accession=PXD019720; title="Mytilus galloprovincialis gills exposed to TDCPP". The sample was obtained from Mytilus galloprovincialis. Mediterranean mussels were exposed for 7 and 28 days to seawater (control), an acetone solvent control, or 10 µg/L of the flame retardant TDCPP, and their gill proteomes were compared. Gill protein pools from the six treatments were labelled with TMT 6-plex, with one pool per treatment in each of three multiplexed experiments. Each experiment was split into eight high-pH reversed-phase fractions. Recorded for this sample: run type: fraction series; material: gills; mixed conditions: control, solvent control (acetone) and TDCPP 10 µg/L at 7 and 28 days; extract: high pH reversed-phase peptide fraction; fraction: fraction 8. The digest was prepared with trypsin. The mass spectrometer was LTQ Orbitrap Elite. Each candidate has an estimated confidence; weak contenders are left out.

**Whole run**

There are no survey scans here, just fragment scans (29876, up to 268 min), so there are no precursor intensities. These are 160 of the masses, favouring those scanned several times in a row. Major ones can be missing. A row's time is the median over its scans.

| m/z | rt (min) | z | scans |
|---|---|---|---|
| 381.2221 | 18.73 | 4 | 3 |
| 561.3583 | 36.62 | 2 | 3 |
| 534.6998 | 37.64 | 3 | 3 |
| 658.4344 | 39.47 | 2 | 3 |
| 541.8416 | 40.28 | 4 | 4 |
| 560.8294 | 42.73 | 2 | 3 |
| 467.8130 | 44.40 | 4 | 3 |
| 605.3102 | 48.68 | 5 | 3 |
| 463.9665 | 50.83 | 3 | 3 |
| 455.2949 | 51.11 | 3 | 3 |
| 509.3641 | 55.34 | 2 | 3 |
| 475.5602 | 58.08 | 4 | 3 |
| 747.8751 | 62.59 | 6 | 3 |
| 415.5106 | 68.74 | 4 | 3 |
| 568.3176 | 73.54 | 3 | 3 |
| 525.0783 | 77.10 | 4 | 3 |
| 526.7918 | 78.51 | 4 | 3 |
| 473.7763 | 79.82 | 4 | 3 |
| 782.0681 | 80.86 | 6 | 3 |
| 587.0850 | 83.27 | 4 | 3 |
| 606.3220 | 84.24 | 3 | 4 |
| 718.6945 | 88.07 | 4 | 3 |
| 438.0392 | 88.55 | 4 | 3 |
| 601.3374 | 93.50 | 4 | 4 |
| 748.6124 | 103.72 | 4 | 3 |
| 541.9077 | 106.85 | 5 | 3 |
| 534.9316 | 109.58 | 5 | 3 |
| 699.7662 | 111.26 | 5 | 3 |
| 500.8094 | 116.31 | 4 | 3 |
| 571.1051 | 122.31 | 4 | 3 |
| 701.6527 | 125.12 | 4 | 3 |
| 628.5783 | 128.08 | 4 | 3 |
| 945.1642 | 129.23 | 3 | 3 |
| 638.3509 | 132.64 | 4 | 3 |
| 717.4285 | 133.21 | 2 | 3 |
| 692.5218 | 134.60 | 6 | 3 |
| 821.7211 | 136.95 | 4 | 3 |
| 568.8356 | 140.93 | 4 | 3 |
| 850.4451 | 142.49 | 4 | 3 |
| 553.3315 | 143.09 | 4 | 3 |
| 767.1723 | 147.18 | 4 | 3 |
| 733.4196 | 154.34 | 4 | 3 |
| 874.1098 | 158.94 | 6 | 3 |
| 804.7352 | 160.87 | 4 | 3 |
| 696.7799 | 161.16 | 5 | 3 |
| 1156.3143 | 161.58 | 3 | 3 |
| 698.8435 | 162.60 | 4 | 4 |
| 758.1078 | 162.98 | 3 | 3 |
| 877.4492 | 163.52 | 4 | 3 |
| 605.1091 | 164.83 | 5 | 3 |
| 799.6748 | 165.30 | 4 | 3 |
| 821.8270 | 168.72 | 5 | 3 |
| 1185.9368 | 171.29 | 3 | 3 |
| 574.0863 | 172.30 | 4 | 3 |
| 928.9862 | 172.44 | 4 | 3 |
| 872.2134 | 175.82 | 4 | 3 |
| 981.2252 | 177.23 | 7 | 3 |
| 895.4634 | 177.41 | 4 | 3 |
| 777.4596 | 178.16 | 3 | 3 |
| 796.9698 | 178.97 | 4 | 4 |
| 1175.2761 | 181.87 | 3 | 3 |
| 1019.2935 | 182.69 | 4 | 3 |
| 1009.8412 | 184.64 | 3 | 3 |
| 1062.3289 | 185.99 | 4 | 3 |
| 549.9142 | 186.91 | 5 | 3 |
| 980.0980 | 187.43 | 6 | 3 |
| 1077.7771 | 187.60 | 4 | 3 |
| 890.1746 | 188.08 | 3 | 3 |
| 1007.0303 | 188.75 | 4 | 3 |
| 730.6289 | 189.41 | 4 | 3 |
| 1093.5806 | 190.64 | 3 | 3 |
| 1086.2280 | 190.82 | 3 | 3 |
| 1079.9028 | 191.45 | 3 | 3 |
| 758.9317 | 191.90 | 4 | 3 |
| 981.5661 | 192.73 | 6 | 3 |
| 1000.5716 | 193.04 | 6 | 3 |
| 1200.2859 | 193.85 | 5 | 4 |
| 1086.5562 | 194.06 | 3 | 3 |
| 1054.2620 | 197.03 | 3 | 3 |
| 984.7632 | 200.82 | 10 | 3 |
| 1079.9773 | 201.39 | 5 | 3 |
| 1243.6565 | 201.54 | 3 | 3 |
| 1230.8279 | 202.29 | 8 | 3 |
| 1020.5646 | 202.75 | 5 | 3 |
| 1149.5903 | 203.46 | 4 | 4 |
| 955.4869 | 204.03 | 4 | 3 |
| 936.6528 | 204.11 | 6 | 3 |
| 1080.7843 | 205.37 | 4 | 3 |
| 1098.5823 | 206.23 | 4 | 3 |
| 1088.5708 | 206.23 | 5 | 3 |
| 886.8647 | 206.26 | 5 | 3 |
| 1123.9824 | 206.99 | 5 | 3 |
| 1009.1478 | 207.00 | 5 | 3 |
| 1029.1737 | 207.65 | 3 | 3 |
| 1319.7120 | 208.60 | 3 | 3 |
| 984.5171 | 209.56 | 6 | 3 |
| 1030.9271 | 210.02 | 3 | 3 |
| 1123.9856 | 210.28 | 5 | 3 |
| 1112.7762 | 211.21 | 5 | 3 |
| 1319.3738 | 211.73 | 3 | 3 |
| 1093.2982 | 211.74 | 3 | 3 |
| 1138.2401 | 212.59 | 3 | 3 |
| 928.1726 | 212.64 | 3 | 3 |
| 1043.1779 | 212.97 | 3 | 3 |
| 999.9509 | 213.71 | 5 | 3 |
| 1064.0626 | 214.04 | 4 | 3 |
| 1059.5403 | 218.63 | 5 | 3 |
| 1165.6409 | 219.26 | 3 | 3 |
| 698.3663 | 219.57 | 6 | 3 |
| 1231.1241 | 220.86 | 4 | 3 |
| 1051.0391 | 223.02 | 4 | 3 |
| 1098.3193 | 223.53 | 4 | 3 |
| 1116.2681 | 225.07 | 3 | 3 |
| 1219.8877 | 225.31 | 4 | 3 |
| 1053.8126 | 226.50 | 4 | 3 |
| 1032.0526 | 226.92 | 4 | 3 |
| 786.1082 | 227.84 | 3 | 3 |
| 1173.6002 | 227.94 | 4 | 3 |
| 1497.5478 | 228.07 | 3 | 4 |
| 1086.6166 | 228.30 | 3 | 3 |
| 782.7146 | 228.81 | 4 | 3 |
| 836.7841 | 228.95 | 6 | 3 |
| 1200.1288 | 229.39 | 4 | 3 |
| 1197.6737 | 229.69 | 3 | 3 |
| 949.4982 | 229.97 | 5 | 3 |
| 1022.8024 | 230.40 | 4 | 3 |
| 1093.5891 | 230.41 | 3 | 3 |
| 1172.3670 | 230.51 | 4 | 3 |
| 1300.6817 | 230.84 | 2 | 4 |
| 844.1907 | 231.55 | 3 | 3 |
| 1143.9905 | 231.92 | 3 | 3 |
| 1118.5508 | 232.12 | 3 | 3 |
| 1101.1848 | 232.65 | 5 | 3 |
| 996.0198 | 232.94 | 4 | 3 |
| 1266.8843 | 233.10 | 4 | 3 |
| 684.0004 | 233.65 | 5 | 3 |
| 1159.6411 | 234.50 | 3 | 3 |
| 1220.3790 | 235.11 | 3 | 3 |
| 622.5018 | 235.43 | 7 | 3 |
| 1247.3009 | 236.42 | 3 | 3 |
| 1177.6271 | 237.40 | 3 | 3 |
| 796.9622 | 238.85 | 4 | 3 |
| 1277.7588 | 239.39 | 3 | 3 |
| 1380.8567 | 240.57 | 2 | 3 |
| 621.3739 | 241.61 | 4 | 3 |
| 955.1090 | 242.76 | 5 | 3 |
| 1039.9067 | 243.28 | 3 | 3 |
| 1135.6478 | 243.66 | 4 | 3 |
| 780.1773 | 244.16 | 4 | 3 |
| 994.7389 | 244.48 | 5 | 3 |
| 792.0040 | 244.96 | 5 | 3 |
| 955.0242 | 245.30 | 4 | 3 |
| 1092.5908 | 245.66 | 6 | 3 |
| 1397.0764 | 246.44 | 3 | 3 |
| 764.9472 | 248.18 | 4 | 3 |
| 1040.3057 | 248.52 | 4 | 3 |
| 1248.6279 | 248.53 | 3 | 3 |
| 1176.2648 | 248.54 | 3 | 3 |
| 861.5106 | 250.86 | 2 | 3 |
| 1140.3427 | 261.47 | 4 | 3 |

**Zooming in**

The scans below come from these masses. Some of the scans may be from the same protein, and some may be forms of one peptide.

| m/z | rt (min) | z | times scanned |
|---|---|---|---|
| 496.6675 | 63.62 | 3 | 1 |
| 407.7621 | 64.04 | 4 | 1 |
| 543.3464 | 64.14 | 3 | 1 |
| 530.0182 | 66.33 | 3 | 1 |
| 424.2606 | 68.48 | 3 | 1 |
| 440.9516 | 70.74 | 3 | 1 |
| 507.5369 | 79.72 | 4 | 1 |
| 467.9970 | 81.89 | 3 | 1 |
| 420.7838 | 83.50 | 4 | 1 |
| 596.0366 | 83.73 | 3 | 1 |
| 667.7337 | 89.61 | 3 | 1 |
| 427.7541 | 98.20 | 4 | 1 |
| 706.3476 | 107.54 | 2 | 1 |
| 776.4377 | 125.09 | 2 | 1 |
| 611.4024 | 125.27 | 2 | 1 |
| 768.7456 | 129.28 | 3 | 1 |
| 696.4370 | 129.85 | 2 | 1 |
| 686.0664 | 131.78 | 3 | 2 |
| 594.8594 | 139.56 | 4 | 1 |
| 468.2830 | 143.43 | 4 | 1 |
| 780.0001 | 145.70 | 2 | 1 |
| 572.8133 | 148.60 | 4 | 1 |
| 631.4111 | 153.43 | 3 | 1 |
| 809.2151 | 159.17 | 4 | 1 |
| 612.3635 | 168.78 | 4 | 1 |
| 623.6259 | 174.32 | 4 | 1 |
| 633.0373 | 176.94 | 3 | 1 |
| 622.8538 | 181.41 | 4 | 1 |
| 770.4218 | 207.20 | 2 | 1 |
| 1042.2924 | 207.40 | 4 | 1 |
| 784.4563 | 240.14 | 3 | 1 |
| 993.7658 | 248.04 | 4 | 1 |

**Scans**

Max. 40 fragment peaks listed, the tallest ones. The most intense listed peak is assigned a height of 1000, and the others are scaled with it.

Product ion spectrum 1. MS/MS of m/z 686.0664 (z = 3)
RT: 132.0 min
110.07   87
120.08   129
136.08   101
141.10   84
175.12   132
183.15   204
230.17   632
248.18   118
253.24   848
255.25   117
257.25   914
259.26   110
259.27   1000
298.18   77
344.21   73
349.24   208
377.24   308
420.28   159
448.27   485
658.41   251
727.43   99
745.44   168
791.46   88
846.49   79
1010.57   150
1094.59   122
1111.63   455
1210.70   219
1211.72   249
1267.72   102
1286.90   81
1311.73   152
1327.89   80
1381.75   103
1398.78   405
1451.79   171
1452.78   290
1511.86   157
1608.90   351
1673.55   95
Ion assignments: 175.12 is y1 | 1010.57 is y6 | 1111.63 is y7 | 1210.70 is y8 | 1311.73 is y9 | 1398.78 is y10 | 1511.86 is y11 | 1608.90 is y12 | 377.24 is b1 | 448.27 is b2 | 658.41 is b4 | 745.44 is b5 | 846.49 is b6 | 791.46 is y4-NH3 | 1094.59 is y7-NH3 | 1381.75 is y10-NH3 | 727.43 is b5-H2O | 349.24 is a1 | 420.28 is a2 | 298.18 is internal-PIS | 120.08 is immonium F | 230.17 is cleaved tag
Top candidate: (tmt)-FAPISTVTTTEFK(tmt)R - 99%

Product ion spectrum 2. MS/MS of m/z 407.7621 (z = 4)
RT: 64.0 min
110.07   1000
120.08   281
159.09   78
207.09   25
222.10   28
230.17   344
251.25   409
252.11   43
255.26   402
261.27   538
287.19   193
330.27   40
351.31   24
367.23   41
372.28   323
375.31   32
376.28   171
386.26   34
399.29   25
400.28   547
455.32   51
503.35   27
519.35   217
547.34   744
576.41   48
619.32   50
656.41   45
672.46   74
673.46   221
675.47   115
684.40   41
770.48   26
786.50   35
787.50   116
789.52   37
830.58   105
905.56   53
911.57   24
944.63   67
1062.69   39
Ion assignments: 376.28 is y1 | 830.58 is y3 | 944.63 is y4 | 287.19 is b1 | 400.28 is b2 | 547.34 is b3 | 684.40 is b4 | 372.28 is a2 | 519.35 is a3 | 656.41 is a4 | 252.11 is internal-HN | 455.32 is internal-PK(tmt) | 110.07 is immonium H | 120.08 is immonium F | 230.17 is cleaved tag
Top candidate: (tmt)-GIFHNPK(tmt)K(tmt) - 99%

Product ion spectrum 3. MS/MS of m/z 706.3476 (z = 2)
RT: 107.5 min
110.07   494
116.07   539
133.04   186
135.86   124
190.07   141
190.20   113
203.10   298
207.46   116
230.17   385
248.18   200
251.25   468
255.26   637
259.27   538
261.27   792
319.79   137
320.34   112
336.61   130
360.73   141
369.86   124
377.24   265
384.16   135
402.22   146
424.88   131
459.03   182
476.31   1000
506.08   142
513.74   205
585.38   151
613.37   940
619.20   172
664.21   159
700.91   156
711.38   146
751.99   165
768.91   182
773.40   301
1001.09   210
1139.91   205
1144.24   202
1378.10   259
Ion assignments: 116.07 is y1 | 203.10 is y2 | 377.24 is b1 | 476.31 is b2 | 613.37 is b3 | 773.40 is b4 | 585.38 is a3 | 110.07 is immonium H | 133.04 is immonium C(cam) | 230.17 is cleaved tag
Top candidate: (tmt)-FVHC(cam)TTSFSP - 99%

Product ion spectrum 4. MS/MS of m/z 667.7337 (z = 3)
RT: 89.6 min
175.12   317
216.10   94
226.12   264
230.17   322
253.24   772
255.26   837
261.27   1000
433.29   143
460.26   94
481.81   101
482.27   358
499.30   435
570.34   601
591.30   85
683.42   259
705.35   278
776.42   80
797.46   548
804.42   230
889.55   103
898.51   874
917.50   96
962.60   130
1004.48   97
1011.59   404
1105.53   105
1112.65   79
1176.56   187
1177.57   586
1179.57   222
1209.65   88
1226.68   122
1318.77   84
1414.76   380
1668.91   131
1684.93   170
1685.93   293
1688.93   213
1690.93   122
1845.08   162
Ion assignments: 175.12 is y1 | 499.30 is y4 | 570.34 is y5 | 683.42 is y6 | 797.46 is y7 | 898.51 is y8 | 1011.59 is y9 | 1112.65 is y10 | 1226.68 is y11 | 1414.76 is y13 | 889.55 is b4 | 1318.77 is b8 | 482.27 is y4-NH3 | 1209.65 is y11-NH3 | 216.10 is internal-TN | 226.12 is internal-PQ | 230.17 is cleaved tag
Top candidate: (tmt)-K(tmt)STNTLTNIAPQVR - 99%

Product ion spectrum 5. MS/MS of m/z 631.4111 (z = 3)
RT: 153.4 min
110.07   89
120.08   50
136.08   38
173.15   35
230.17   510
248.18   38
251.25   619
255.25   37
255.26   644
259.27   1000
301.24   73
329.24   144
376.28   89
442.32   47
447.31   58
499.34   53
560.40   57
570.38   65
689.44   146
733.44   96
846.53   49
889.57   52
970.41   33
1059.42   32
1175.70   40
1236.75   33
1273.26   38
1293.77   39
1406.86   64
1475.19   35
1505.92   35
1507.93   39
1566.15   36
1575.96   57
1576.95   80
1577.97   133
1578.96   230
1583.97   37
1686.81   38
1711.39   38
Ion assignments: 376.28 is y1 | 447.31 is y2 | 560.40 is y3 | 689.44 is y4 | 329.24 is b1 | 442.32 is b2 | 499.34 is b3 | 570.38 is b4 | 733.44 is b5 | 846.53 is b6 | 301.24 is a1 | 136.08 is immonium Y | 230.17 is cleaved tag
Top candidate: (tmt)-VLGAYIK(tmt)ELAK(tmt) - 99%

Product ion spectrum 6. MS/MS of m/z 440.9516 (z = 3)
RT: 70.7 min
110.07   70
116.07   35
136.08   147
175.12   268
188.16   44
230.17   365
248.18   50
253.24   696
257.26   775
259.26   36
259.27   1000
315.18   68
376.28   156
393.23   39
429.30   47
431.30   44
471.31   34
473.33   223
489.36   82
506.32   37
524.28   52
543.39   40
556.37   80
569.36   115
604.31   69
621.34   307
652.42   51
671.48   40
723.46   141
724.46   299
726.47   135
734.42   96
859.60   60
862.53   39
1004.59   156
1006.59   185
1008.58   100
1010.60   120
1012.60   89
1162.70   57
Ion assignments: 175.12 is y1 | 524.28 is y4 | 621.34 is y5 | 734.42 is y6 | 604.31 is y5-NH3 | 136.08 is immonium Y | 230.17 is cleaved tag
Top candidate: (tmt)-K(tmt)IPSYVR - 90%

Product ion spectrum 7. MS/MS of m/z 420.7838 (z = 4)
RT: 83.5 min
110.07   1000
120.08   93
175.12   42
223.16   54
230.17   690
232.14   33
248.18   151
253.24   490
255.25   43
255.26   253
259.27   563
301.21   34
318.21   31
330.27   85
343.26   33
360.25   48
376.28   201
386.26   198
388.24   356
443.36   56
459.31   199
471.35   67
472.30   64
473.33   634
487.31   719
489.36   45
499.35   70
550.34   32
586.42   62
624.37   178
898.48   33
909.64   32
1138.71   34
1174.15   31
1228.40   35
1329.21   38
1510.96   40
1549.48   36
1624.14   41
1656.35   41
Ion assignments: 376.28 is y1 | 473.33 is y2 | 586.42 is y3 | 301.21 is b1 | 388.24 is b2 | 487.31 is b3 | 624.37 is b4 | 360.25 is a2 | 459.31 is a3 | 443.36 is internal-IK(tmt)-CO | 471.35 is internal-IK(tmt) | 110.07 is immonium H | 230.17 is cleaved tag
Top candidate: (tmt)-ASVHIK(tmt)IPK(tmt) - 99%

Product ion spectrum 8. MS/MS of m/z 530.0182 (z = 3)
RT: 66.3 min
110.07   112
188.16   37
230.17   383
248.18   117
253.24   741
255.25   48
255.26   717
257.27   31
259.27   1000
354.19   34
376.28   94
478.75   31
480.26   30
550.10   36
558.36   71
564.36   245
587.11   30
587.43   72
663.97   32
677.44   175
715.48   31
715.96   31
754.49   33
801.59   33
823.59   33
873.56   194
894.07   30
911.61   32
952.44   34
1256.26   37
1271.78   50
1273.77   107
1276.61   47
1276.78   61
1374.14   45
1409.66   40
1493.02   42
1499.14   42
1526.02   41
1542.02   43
Ion assignments: 376.28 is y1 | 564.36 is y3 | 677.44 is y4 | 873.56 is y6 | 587.43 is b1 | 715.48 is b2 | 911.61 is b4 | 230.17 is cleaved tag
Top candidate: (tmt)-K(tmt)QPVISTK(tmt) - 99%

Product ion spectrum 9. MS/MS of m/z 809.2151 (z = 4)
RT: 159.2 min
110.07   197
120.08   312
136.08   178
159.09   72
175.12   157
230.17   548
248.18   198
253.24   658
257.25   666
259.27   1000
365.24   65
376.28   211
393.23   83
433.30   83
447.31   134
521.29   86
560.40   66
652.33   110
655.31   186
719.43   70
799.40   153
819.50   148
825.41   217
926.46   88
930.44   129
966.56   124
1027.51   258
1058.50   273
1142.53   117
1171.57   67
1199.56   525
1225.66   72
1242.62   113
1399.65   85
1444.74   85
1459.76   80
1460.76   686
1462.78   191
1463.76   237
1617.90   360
Ion assignments: 175.12 is y1 | 655.31 is y5 | 825.41 is y7 | 926.46 is y8 | 1027.51 is y9 | 1142.53 is y10 | 1199.56 is y11 | 120.08 is immonium F | 136.08 is immonium Y | 230.17 is cleaved tag
Top candidate: (tmt)-K(tmt)IK(tmt)VLGPYTFSIGDTTGLSTYER - 90%

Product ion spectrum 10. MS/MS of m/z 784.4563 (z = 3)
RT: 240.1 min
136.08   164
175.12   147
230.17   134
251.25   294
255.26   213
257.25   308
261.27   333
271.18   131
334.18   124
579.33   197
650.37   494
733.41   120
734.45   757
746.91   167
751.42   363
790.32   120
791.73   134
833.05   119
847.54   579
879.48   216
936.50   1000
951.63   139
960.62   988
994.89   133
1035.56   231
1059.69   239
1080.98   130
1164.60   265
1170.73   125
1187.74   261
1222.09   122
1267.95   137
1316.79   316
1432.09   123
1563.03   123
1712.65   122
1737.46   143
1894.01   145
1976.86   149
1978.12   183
Ion assignments: 175.12 is y1 | 734.45 is y6 | 847.54 is y7 | 960.62 is y8 | 1059.69 is y9 | 1187.74 is y10 | 1316.79 is y11 | 579.33 is b3 | 650.37 is b4 | 751.42 is b5 | 879.48 is b6 | 936.50 is b7 | 1035.56 is b8 | 1164.60 is b9 | 271.18 is y2-NH3 | 1170.73 is y10-NH3 | 733.41 is b5-H2O | 334.18 is internal-GLY | 136.08 is immonium Y | 230.17 is cleaved tag
Top candidate: (tmt)-VYSATQGVEQVILGLYIIR - 99%

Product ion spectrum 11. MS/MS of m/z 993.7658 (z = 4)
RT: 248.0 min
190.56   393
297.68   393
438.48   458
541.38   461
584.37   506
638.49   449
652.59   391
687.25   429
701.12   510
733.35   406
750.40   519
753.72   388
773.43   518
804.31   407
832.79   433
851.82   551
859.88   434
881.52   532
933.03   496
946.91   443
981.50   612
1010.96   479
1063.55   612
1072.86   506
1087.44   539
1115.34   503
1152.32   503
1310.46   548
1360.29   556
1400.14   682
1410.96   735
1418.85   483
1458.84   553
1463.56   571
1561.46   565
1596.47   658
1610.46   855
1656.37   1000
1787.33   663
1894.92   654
Ion assignments: none made
Top candidate: none found

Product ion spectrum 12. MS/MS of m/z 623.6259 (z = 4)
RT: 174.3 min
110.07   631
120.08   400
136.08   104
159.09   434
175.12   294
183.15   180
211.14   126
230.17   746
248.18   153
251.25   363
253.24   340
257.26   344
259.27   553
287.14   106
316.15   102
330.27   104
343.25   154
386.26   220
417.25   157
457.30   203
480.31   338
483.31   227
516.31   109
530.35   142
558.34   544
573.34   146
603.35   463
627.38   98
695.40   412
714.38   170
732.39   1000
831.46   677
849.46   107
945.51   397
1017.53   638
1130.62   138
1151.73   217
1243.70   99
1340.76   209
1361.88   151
Ion assignments: 175.12 is y1 | 417.25 is y3 | 516.31 is y4 | 603.35 is y5 | 732.39 is y6 | 831.46 is y7 | 1017.53 is y8 | 1130.62 is y9 | 1243.70 is y10 | 1340.76 is y11 | 343.25 is b1 | 457.30 is b2 | 558.34 is b3 | 695.40 is b4 | 1151.73 is b6 | 287.14 is y2-NH3 | 714.38 is y6-H2O | 530.35 is a3 | 183.15 is internal-PL-CO | 211.14 is internal-PL | 316.15 is internal-VES | 110.07 is immonium H | 159.09 is immonium W | 230.17 is cleaved tag
Top candidate: (tmt)-LNTHVK(tmt)PLIWVESVIER - 99%

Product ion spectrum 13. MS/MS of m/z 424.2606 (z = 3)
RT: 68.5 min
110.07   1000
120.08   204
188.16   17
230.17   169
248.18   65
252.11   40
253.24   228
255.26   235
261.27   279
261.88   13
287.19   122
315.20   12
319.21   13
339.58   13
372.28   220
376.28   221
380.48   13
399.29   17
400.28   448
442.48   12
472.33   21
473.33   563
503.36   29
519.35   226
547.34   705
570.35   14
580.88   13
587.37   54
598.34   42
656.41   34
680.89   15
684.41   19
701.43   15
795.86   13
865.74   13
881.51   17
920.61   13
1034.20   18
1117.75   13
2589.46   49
Compared with scan 2, the neutral mass is about 357.26 Da lighter. Recurring here: that scan's b1, b2, b3, b4 and y1. Moved by the same mass: that scan's y3 to 473.33 (y2 here), y4 to 587.37 (y3 here).
Ion assignments: 376.28 is y1 | 473.33 is y2 | 587.37 is y3 | 287.19 is b1 | 400.28 is b2 | 547.34 is b3 | 684.41 is b4 | 570.35 is y3-NH3 | 372.28 is a2 | 519.35 is a3 | 656.41 is a4 | 252.11 is internal-HN | 110.07 is immonium H | 120.08 is immonium F | 230.17 is cleaved tag
Top candidate: (tmt)-GIFHNPK(tmt) - 99%

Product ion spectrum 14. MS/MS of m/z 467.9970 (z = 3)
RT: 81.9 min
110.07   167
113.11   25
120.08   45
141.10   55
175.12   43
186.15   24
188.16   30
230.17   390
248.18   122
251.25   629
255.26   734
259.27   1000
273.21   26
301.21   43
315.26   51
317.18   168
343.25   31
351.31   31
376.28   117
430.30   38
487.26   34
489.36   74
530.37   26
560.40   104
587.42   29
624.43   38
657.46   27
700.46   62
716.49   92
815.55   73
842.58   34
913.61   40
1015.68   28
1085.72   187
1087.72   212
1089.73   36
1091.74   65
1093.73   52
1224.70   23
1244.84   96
Ion assignments: 376.28 is y1 | 489.36 is y2 | 560.40 is y3 | 716.49 is y5 | 815.55 is y6 | 587.42 is b1 | 842.58 is b4 | 913.61 is b5 | 230.17 is cleaved tag
Top candidate: (tmt)-K(tmt)VGVALK(tmt) - 90%

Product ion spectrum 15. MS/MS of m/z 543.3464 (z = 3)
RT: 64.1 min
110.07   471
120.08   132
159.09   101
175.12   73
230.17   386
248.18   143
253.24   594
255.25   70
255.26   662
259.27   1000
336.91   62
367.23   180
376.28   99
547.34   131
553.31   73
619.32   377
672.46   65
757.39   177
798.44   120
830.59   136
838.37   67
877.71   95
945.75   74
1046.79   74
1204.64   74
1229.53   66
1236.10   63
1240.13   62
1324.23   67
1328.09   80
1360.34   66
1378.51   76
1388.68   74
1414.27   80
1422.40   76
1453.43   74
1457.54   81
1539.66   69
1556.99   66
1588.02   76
Same neutral mass as scan 2, at another charge and at about the same time. Recurring here: that scan's b3, y1 and y3.
Ion assignments: 376.28 is y1 | 830.59 is y3 | 547.34 is b3 | 798.44 is b5 | 110.07 is immonium H | 120.08 is immonium F | 230.17 is cleaved tag
Top candidate: (tmt)-GIFHNPK(tmt)K(tmt) - 85%

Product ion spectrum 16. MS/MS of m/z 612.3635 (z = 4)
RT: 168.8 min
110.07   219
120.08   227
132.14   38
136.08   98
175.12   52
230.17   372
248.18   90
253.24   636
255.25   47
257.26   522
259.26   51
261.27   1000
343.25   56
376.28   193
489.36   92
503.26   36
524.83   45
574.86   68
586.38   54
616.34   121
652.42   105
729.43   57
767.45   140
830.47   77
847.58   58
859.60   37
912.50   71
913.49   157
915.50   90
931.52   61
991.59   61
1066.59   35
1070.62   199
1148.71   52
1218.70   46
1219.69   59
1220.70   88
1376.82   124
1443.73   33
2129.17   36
Ion assignments: 376.28 is y1 | 489.36 is y2 | 652.42 is y3 | 767.45 is y4 | 1070.62 is y6 | 847.58 is b3 | 1148.71 is b6 | 574.86 is b6^2 | 1376.82 is b8 | 120.08 is immonium F | 136.08 is immonium Y | 230.17 is cleaved tag
Top candidate: (tmt)-K(tmt)FLVSDIDFRDYIK(tmt) - 99%

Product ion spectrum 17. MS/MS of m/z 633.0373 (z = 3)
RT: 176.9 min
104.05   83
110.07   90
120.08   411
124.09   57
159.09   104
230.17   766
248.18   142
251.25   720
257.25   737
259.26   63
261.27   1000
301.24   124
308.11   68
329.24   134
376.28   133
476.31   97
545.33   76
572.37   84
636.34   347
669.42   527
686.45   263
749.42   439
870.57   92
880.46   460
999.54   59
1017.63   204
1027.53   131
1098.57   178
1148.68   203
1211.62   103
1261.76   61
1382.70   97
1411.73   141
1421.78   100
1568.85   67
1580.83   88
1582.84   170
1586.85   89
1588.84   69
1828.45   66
Ion assignments: 376.28 is y1 | 686.45 is y4 | 870.57 is y6 | 1017.63 is y7 | 1148.68 is y8 | 1261.76 is y9 | 1421.78 is y10 | 1568.85 is y11 | 329.24 is b1 | 476.31 is b2 | 636.34 is b3 | 749.42 is b4 | 880.46 is b5 | 1027.53 is b6 | 1098.57 is b7 | 572.37 is y3-NH3 | 669.42 is y4-NH3 | 301.24 is a1 | 999.54 is a6 | 308.11 is internal-FC(cam) | 104.05 is immonium M | 120.08 is immonium F | 230.17 is cleaved tag
Top candidate: (tmt)-VFC(cam)LMFALPGRK(tmt) - 99%

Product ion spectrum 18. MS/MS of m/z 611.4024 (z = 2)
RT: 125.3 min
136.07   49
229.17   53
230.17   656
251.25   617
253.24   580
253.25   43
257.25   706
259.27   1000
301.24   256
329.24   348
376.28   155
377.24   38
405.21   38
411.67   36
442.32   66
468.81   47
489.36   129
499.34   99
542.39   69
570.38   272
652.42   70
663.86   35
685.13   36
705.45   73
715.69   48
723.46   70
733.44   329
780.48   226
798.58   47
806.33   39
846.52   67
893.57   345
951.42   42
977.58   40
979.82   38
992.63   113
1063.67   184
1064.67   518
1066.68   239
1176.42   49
Against scan 5, the neutral mass is about 670.42 Da lighter. Shared peaks include that scan's b1, b2, b3, b4, b5, b6 and y1.
Ion assignments: 376.28 is y1 | 489.36 is y2 | 652.42 is y3 | 723.46 is y4 | 780.48 is y5 | 893.57 is y6 | 329.24 is b1 | 442.32 is b2 | 499.34 is b3 | 570.38 is b4 | 733.44 is b5 | 846.52 is b6 | 705.45 is y4-H2O | 301.24 is a1 | 542.39 is a4 | 405.21 is internal-LGAY | 136.07 is immonium Y | 230.17 is cleaved tag
Top candidate: (tmt)-VLGAYIK(tmt) - 98%

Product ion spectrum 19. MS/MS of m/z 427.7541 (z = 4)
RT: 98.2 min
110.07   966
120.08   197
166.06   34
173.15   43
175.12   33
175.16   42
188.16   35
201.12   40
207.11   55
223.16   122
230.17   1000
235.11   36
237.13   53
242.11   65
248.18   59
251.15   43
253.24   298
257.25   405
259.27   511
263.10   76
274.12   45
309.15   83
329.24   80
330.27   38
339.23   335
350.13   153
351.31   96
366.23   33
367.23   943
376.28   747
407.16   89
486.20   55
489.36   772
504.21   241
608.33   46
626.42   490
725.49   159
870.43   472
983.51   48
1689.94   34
Ion assignments: 376.28 is y1 | 489.36 is y2 | 626.42 is y3 | 725.49 is y4 | 367.23 is b1 | 608.33 is b4 | 870.43 is b6 | 983.51 is b7 | 339.23 is a1 | 207.11 is internal-SF-CO | 223.16 is internal-HI-CO | 235.11 is internal-SF | 237.13 is internal-VH | 242.11 is internal-PGS | 251.15 is internal-HI | 263.10 is internal-FD | 350.13 is internal-SFD | 407.16 is internal-GSFD | 504.21 is internal-PGSFD | 110.07 is immonium H | 120.08 is immonium F | 230.17 is cleaved tag
Top candidate: (tmt)-HPGSFDIVHIK(tmt) - 99%

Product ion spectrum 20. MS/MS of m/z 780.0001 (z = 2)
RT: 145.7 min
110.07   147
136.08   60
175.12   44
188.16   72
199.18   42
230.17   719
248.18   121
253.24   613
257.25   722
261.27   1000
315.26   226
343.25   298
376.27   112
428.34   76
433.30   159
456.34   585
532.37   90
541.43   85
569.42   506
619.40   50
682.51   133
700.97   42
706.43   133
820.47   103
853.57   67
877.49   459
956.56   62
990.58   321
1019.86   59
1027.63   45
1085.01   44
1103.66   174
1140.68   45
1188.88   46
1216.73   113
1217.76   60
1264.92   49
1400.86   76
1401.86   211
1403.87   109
Ion assignments: 376.27 is y1 | 433.30 is y2 | 532.37 is y3 | 619.40 is y4 | 706.43 is y5 | 820.47 is y6 | 877.49 is y7 | 990.58 is y8 | 1103.66 is y9 | 1216.73 is y10 | 343.25 is b1 | 456.34 is b2 | 569.42 is b3 | 682.51 is b4 | 853.57 is b6 | 1027.63 is b8 | 315.26 is a1 | 428.34 is a2 | 541.43 is a3 | 230.17 is cleaved tag
Top candidate: (tmt)-LLIIGNSSVGK(tmt) - 99%

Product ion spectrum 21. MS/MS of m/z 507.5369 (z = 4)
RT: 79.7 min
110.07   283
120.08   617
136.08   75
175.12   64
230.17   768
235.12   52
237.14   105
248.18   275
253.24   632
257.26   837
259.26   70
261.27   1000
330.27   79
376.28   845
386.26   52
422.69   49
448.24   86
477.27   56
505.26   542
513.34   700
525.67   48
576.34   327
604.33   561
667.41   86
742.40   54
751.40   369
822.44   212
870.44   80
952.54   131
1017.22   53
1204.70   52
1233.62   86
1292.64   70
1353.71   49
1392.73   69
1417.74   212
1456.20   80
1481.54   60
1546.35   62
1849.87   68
Ion assignments: 376.28 is y1 | 513.34 is y2 | 667.41 is y4 | 952.54 is y7 | 448.24 is b2 | 505.26 is b3 | 604.33 is b4 | 751.40 is b5 | 822.44 is b6 | 1417.74 is b12 | 477.27 is a3 | 576.34 is a4 | 235.12 is internal-PH | 110.07 is immonium H | 120.08 is immonium F | 230.17 is cleaved tag
Top candidate: (tmt)-MSGVFAPRPSTGPHK(tmt) - 99%

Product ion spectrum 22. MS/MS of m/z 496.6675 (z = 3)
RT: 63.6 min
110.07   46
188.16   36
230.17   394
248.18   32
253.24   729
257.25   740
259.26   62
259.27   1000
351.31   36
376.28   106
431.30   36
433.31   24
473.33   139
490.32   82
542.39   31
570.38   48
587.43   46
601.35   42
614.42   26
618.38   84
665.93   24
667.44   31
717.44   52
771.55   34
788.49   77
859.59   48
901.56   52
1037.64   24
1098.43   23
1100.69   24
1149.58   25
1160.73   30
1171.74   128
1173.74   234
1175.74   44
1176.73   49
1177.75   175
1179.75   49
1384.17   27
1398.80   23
Ion assignments: 376.28 is y1 | 490.32 is y2 | 618.38 is y3 | 717.44 is y4 | 788.49 is y5 | 901.56 is y6 | 587.43 is b1 | 771.55 is b3 | 601.35 is y3-NH3 | 230.17 is cleaved tag
Top candidate: (tmt)-K(tmt)LAVQNK(tmt) - 90%

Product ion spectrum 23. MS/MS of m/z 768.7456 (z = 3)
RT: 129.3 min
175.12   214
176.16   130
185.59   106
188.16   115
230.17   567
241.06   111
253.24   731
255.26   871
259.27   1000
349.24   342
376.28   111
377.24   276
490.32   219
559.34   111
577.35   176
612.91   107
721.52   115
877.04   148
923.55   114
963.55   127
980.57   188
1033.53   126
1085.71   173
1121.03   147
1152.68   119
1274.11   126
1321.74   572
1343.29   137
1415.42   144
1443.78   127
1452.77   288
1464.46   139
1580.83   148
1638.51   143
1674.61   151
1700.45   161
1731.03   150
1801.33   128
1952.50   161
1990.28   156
Ion assignments: 175.12 is y1 | 923.55 is y5 | 980.57 is y6 | 1321.74 is y10 | 1452.77 is y11 | 1580.83 is y12 | 377.24 is b1 | 490.32 is b2 | 577.35 is b3 | 963.55 is y6-NH3 | 559.34 is b3-H2O | 1033.53 is b8-CH4SO | 349.24 is a1 | 230.17 is cleaved tag
Top candidate: (tmt)-FISM(ox)QMGGNLGEVYK(tmt)R - 85%; or (tmt)-FISMQM(ox)GGNLGEVYK(tmt)R - 10%
Positional isomers that this scan does not fully resolve.

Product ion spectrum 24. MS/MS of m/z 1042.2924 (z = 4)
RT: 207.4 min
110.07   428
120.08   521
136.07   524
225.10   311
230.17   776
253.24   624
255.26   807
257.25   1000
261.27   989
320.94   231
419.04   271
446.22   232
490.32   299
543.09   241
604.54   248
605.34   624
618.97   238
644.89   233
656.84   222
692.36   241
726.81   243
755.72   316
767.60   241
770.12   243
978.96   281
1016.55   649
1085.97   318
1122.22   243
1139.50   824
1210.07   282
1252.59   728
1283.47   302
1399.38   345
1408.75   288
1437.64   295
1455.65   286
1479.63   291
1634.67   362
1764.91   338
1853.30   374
Ion assignments: 490.32 is y2 | 605.34 is y3 | 1016.55 is y7 | 225.10 is b2 | 1139.50 is b10 | 1252.59 is b11 | 110.07 is immonium H | 120.08 is immonium F | 136.07 is immonium Y | 230.17 is cleaved tag
Top candidate: SHSFYLAGFEIYMPIVSEDARPVLVQVTPTNVDNK(tmt) - 60%

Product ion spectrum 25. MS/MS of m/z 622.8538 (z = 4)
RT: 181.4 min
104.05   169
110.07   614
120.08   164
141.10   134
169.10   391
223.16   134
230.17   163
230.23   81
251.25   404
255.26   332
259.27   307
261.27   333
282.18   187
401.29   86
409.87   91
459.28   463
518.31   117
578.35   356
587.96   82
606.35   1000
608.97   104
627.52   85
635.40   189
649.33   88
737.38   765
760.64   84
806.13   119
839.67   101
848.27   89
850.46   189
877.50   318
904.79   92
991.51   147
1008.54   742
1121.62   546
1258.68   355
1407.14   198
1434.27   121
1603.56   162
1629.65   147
Ion assignments: 401.29 is y3 | 635.40 is y5 | 877.50 is y7 | 1008.54 is y8 | 1121.62 is y9 | 1258.68 is y10 | 459.28 is b3 | 606.35 is b4 | 737.38 is b5 | 850.46 is b6 | 991.51 is y8-NH3 | 578.35 is a4 | 141.10 is internal-PA-CO | 169.10 is internal-PA | 282.18 is internal-LPA | 518.31 is internal-PAIVH | 104.05 is immonium M | 110.07 is immonium H | 120.08 is immonium F | 230.17 is cleaved tag
Top candidate: (tmt)-TAGFMLPAIVHIMNQPHLLR - 99%

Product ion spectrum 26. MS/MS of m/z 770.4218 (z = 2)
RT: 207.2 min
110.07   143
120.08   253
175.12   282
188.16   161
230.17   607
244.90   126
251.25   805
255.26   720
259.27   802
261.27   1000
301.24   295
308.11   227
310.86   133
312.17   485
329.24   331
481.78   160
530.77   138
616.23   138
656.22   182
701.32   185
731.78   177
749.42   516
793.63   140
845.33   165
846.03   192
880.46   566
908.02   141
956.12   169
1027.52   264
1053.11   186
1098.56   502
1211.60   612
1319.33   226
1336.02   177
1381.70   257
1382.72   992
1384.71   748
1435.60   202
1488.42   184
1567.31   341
Relative to scan 17, this peptide measures about 357.26 Da lighter. Recurring here: scan 17's b1, b4, b5, b6 and b7. Shifted by that mass: scan 17's y11 to 1211.60 (y10 here).
Ion assignments: 175.12 is y1 | 1211.60 is y10 | 329.24 is b1 | 749.42 is b4 | 880.46 is b5 | 1027.52 is b6 | 1098.56 is b7 | 312.17 is y3-NH3 | 301.24 is a1 | 120.08 is immonium F | 230.17 is cleaved tag
Top candidate: (tmt)-VFC(cam)LMFALPGR - 85%

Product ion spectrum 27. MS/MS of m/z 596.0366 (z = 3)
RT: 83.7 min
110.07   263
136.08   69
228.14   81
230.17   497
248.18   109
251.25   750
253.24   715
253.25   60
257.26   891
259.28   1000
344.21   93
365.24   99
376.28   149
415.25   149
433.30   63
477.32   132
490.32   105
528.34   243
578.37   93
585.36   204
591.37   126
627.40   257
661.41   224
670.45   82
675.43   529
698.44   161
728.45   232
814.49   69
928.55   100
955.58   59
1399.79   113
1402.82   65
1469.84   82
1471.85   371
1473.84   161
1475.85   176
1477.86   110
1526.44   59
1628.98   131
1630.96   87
Ion assignments: 376.28 is y1 | 477.32 is y2 | 578.37 is y3 | 675.43 is y4 | 344.21 is b1 | 415.25 is b2 | 528.34 is b3 | 627.40 is b4 | 728.45 is b5 | 955.58 is b7 | 814.49 is y5-NH3 | 928.55 is y6-NH3 | 230.17 is cleaved tag
Top candidate: (tmt)-NALVTINRPTTK(tmt) - 99%

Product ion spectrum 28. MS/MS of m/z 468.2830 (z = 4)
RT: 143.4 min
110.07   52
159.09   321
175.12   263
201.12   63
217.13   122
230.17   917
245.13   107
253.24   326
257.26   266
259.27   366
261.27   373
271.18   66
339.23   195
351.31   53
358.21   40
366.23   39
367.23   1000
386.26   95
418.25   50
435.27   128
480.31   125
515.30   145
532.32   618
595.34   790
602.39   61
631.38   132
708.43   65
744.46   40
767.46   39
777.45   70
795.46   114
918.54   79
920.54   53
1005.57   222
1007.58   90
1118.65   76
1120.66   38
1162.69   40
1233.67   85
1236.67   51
Ion assignments: 175.12 is y1 | 435.27 is y3 | 532.32 is y4 | 1162.69 is y7 | 367.23 is b1 | 480.31 is b2 | 595.34 is b3 | 708.43 is b4 | 795.46 is b5 | 271.18 is y2-NH3 | 418.25 is y3-NH3 | 515.30 is y4-NH3 | 777.45 is b5-H2O | 339.23 is a1 | 767.46 is a5 | 201.12 is internal-LS | 217.13 is internal-PF-CO | 245.13 is internal-PF | 358.21 is internal-PFL | 602.39 is internal-K(tmt)PF | 631.38 is internal-SWK(tmt) | 744.46 is internal-LSWK(tmt) | 110.07 is immonium H | 159.09 is immonium W | 230.17 is cleaved tag
Top candidate: (tmt)-HLDLSWK(tmt)PFLR - 99%

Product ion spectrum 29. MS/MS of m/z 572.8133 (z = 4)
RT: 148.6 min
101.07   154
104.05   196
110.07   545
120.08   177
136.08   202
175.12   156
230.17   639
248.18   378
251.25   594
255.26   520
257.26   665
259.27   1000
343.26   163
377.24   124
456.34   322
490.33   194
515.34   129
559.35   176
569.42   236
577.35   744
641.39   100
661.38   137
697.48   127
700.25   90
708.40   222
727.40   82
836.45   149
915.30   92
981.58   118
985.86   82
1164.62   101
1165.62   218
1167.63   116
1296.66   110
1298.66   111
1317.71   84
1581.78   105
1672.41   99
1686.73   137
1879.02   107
Compared with scan 23, the neutral mass is about 15.99 Da lighter. Recurring here: scan 23's b1, b2, b3 and y1.
Ion assignments: 175.12 is y1 | 661.38 is y10^2 | 377.24 is b1 | 490.33 is b2 | 577.35 is b3 | 708.40 is b4 | 836.45 is b5 | 559.35 is b3-H2O | 101.07 is immonium Q | 104.05 is immonium M | 120.08 is immonium F | 136.08 is immonium Y | 230.17 is cleaved tag
Top candidate: (tmt)-FISMQMGGNLGEVYK(tmt)R - 90%

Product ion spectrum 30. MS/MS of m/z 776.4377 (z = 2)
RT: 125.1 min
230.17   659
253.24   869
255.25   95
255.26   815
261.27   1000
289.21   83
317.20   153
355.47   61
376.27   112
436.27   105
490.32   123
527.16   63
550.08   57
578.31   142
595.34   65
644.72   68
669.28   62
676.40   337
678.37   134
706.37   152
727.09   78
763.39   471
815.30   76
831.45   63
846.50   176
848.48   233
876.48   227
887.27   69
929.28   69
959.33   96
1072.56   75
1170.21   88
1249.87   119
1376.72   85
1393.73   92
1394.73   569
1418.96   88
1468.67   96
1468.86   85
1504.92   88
Ion assignments: 376.27 is y1 | 490.32 is y2 | 676.40 is y3 | 846.50 is y5 | 317.20 is b1 | 578.31 is b3 | 706.37 is b4 | 763.39 is b5 | 876.48 is b6 | 289.21 is a1 | 436.27 is a2 | 678.37 is a4 | 848.48 is a6 | 230.17 is cleaved tag
Top candidate: (tmt)-SFNQGIWNK(tmt) - 99%

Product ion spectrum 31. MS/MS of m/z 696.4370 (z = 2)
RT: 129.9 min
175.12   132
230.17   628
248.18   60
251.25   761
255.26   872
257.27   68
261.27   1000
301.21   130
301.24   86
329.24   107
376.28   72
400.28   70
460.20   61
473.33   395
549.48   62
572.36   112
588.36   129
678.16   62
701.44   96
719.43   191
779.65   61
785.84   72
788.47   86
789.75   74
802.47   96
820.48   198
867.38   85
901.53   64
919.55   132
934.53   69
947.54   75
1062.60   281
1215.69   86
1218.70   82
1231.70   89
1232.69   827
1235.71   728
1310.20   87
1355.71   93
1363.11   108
Ion assignments: 376.28 is y1 | 473.33 is y2 | 301.21 is b1 | 572.36 is b4 | 719.43 is b5 | 820.48 is b6 | 919.55 is b7 | 802.47 is b6-H2O | 901.53 is b7-H2O | 230.17 is cleaved tag
Top candidate: (tmt)-ATGIFTVPK(tmt) - 99%

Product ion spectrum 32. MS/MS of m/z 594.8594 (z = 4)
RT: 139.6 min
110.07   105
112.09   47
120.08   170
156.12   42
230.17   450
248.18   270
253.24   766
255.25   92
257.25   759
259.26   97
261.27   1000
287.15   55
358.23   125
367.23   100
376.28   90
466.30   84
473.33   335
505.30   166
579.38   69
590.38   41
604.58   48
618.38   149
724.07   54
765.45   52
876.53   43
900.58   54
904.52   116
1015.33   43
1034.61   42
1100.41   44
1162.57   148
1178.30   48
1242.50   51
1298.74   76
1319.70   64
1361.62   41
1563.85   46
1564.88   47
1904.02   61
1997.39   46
Ion assignments: 376.28 is y1 | 473.33 is y2 | 358.23 is b1 | 505.30 is b2 | 618.38 is b3 | 765.45 is b4 | 1319.70 is b8 | 904.52 is b5-NH3 | 590.38 is a3 | 112.09 is immonium R-NH3 | 120.08 is immonium F | 230.17 is cleaved tag
Top candidate: (tmt)-QFLFRPWDVQK(tmt)PK(tmt) - 99%

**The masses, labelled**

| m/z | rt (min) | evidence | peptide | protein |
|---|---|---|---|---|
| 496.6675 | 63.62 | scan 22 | (tmt)-K(tmt)LAVQNK(tmt) | Uncharacterized protein (A0A8B6HEA1) |
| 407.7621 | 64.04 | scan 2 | (tmt)-GIFHNPK(tmt)K(tmt) | Creatine kinase (A0A8B6G3F1) |
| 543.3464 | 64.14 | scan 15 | (tmt)-GIFHNPK(tmt)K(tmt) | Creatine kinase (A0A8B6G3F1) |
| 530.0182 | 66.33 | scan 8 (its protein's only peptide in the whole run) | (tmt)-K(tmt)QPVISTK(tmt) | Uncharacterized protein (A0A8B6GT87) (rests on one peptide) |
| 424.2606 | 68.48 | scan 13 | (tmt)-GIFHNPK(tmt) | Creatine kinase (A0A8B6G3F1) |
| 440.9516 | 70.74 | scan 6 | (tmt)-K(tmt)IPSYVR | E1 ubiquitin-activating enzyme (A0A8B6GA99) |
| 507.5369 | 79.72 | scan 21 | (tmt)-MSGVFAPRPSTGPHK(tmt) | 40S ribosomal protein S4 (A0A8B6FLH7) |
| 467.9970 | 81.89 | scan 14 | (tmt)-K(tmt)VGVALK(tmt) | 40S ribosomal protein S4 (A0A8B6FLH7) |
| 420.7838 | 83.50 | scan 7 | (tmt)-ASVHIK(tmt)IPK(tmt) | Creatine kinase (A0A8B6G3F1) |
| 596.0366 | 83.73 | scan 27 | (tmt)-NALVTINRPTTK(tmt) | Uncharacterized protein (A0A8B6HEA1) |
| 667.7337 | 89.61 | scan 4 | (tmt)-K(tmt)STNTLTNIAPQVR | Uncharacterized protein (A0A8B6GZT6) |
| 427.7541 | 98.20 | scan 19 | (tmt)-HPGSFDIVHIK(tmt) | 40S ribosomal protein S4 (A0A8B6FLH7) |
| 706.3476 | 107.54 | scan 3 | (tmt)-FVHC(cam)TTSFSP | Link domain-containing protein (A0A8B6BRW7) |
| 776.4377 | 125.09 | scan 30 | (tmt)-SFNQGIWNK(tmt) | Uncharacterized protein (A0A8B6GZT6) |
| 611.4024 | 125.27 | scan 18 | (tmt)-VLGAYIK(tmt) | Cytosolic nonspecific dipeptidase (A0A8B6GU63) |
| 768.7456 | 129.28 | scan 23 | (tmt)-FISM(ox)QMGGNLGEVYK(tmt)R (site uncertain) | Creatine kinase (A0A8B6G3F1) |
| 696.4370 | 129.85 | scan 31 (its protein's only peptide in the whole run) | (tmt)-ATGIFTVPK(tmt) | MgC1q9 (rests on one peptide) |
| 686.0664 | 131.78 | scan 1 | (tmt)-FAPISTVTTTEFK(tmt)R | Hemicentin (A0A8B6HCL2) |
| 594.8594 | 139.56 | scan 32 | (tmt)-QFLFRPWDVQK(tmt)PK(tmt) | E1 ubiquitin-activating enzyme (A0A8B6GA99) |
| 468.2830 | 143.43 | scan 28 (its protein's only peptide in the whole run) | (tmt)-HLDLSWK(tmt)PFLR | WD repeat-containing protein 63 (A0A8B6FPZ4) (rests on one peptide) |
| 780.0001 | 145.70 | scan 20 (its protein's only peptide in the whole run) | (tmt)-LLIIGNSSVGK(tmt) | Ras-related protein Rab-3C (A0A8B6FZN8) (rests on one peptide) |
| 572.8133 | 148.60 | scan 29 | (tmt)-FISMQMGGNLGEVYK(tmt)R | Creatine kinase (A0A8B6G3F1) |
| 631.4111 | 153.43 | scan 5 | (tmt)-VLGAYIK(tmt)ELAK(tmt) | Cytosolic nonspecific dipeptidase (A0A8B6GU63) |
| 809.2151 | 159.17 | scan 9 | (tmt)-K(tmt)IK(tmt)VLGPYTFSIGDTTGLSTYER | E1 ubiquitin-activating enzyme (A0A8B6GA99) |
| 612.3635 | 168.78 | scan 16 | (tmt)-K(tmt)FLVSDIDFRDYIK(tmt) | Link domain-containing protein (A0A8B6BRW7) |
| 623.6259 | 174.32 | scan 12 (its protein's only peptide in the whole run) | (tmt)-LNTHVK(tmt)PLIWVESVIER | AP-1 complex subunit mu (A0A8B6GHK9) (rests on one peptide) |
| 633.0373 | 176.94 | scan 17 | (tmt)-VFC(cam)LMFALPGRK(tmt) | Link domain-containing protein (A0A8B6BRW7) |
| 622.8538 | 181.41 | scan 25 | (tmt)-TAGFMLPAIVHIMNQPHLLR | RNA helicase (A0A8B6EXN2) |
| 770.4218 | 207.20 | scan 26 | (tmt)-VFC(cam)LMFALPGR | Link domain-containing protein (A0A8B6BRW7) |
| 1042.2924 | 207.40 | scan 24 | SHSFYLAGFEIYMPIVSEDARPVLVQVTPTNVDNK(tmt) (uncertain) | Link domain-containing protein (A0A8B6BRW7), if the peptide is right |
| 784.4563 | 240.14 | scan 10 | (tmt)-VYSATQGVEQVILGLYIIR | LSM8 |
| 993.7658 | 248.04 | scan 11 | unknown | - |

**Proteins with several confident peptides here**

- Scans 2, 7, 13, 15, 23 and 29: 4 peptides of Creatine kinase (MGAL_10B039074, A0A8B6G3F1). These scans cover residues 206-213, 227-242 and 278-286 of its 341 residues.
- Scans 3, 16, 17 and 26: 4 peptides of Link domain-containing protein (MGAL_10B058414, A0A8B6BRW7). These scans cover residues 32-43, 352-365 and 1069-1078 of its 1078 residues. Scan 24 may belong here too.
- Scans 4 and 30: 2 peptides of Uncharacterized protein (MGAL_10B079475, A0A8B6GZT6). These scans cover residues 168-190 of its 398 residues.
- Scans 5 and 18: 2 peptides of Cytosolic nonspecific dipeptidase (MGAL_10B057153, A0A8B6GU63). These scans cover residues 150-160 of its 162 residues.
- Scans 6, 9 and 32: 3 peptides of E1 ubiquitin-activating enzyme (MGAL_10B049942, A0A8B6GA99). These scans cover residues 246-268, 495-507 and 1005-1011 of its 1039 residues.
- Scans 14, 19 and 21: 3 peptides of 40S ribosomal protein S4 (MGAL_10B081526, A0A8B6FLH7). These scans cover residues 40-54, 145-151 and 218-228 of its 276 residues.
- Scans 22 and 27: 2 peptides of Uncharacterized protein (MGAL_10B088817, A0A8B6HEA1). These scans cover residues 422-433 and 642-648 of its 1110 residues.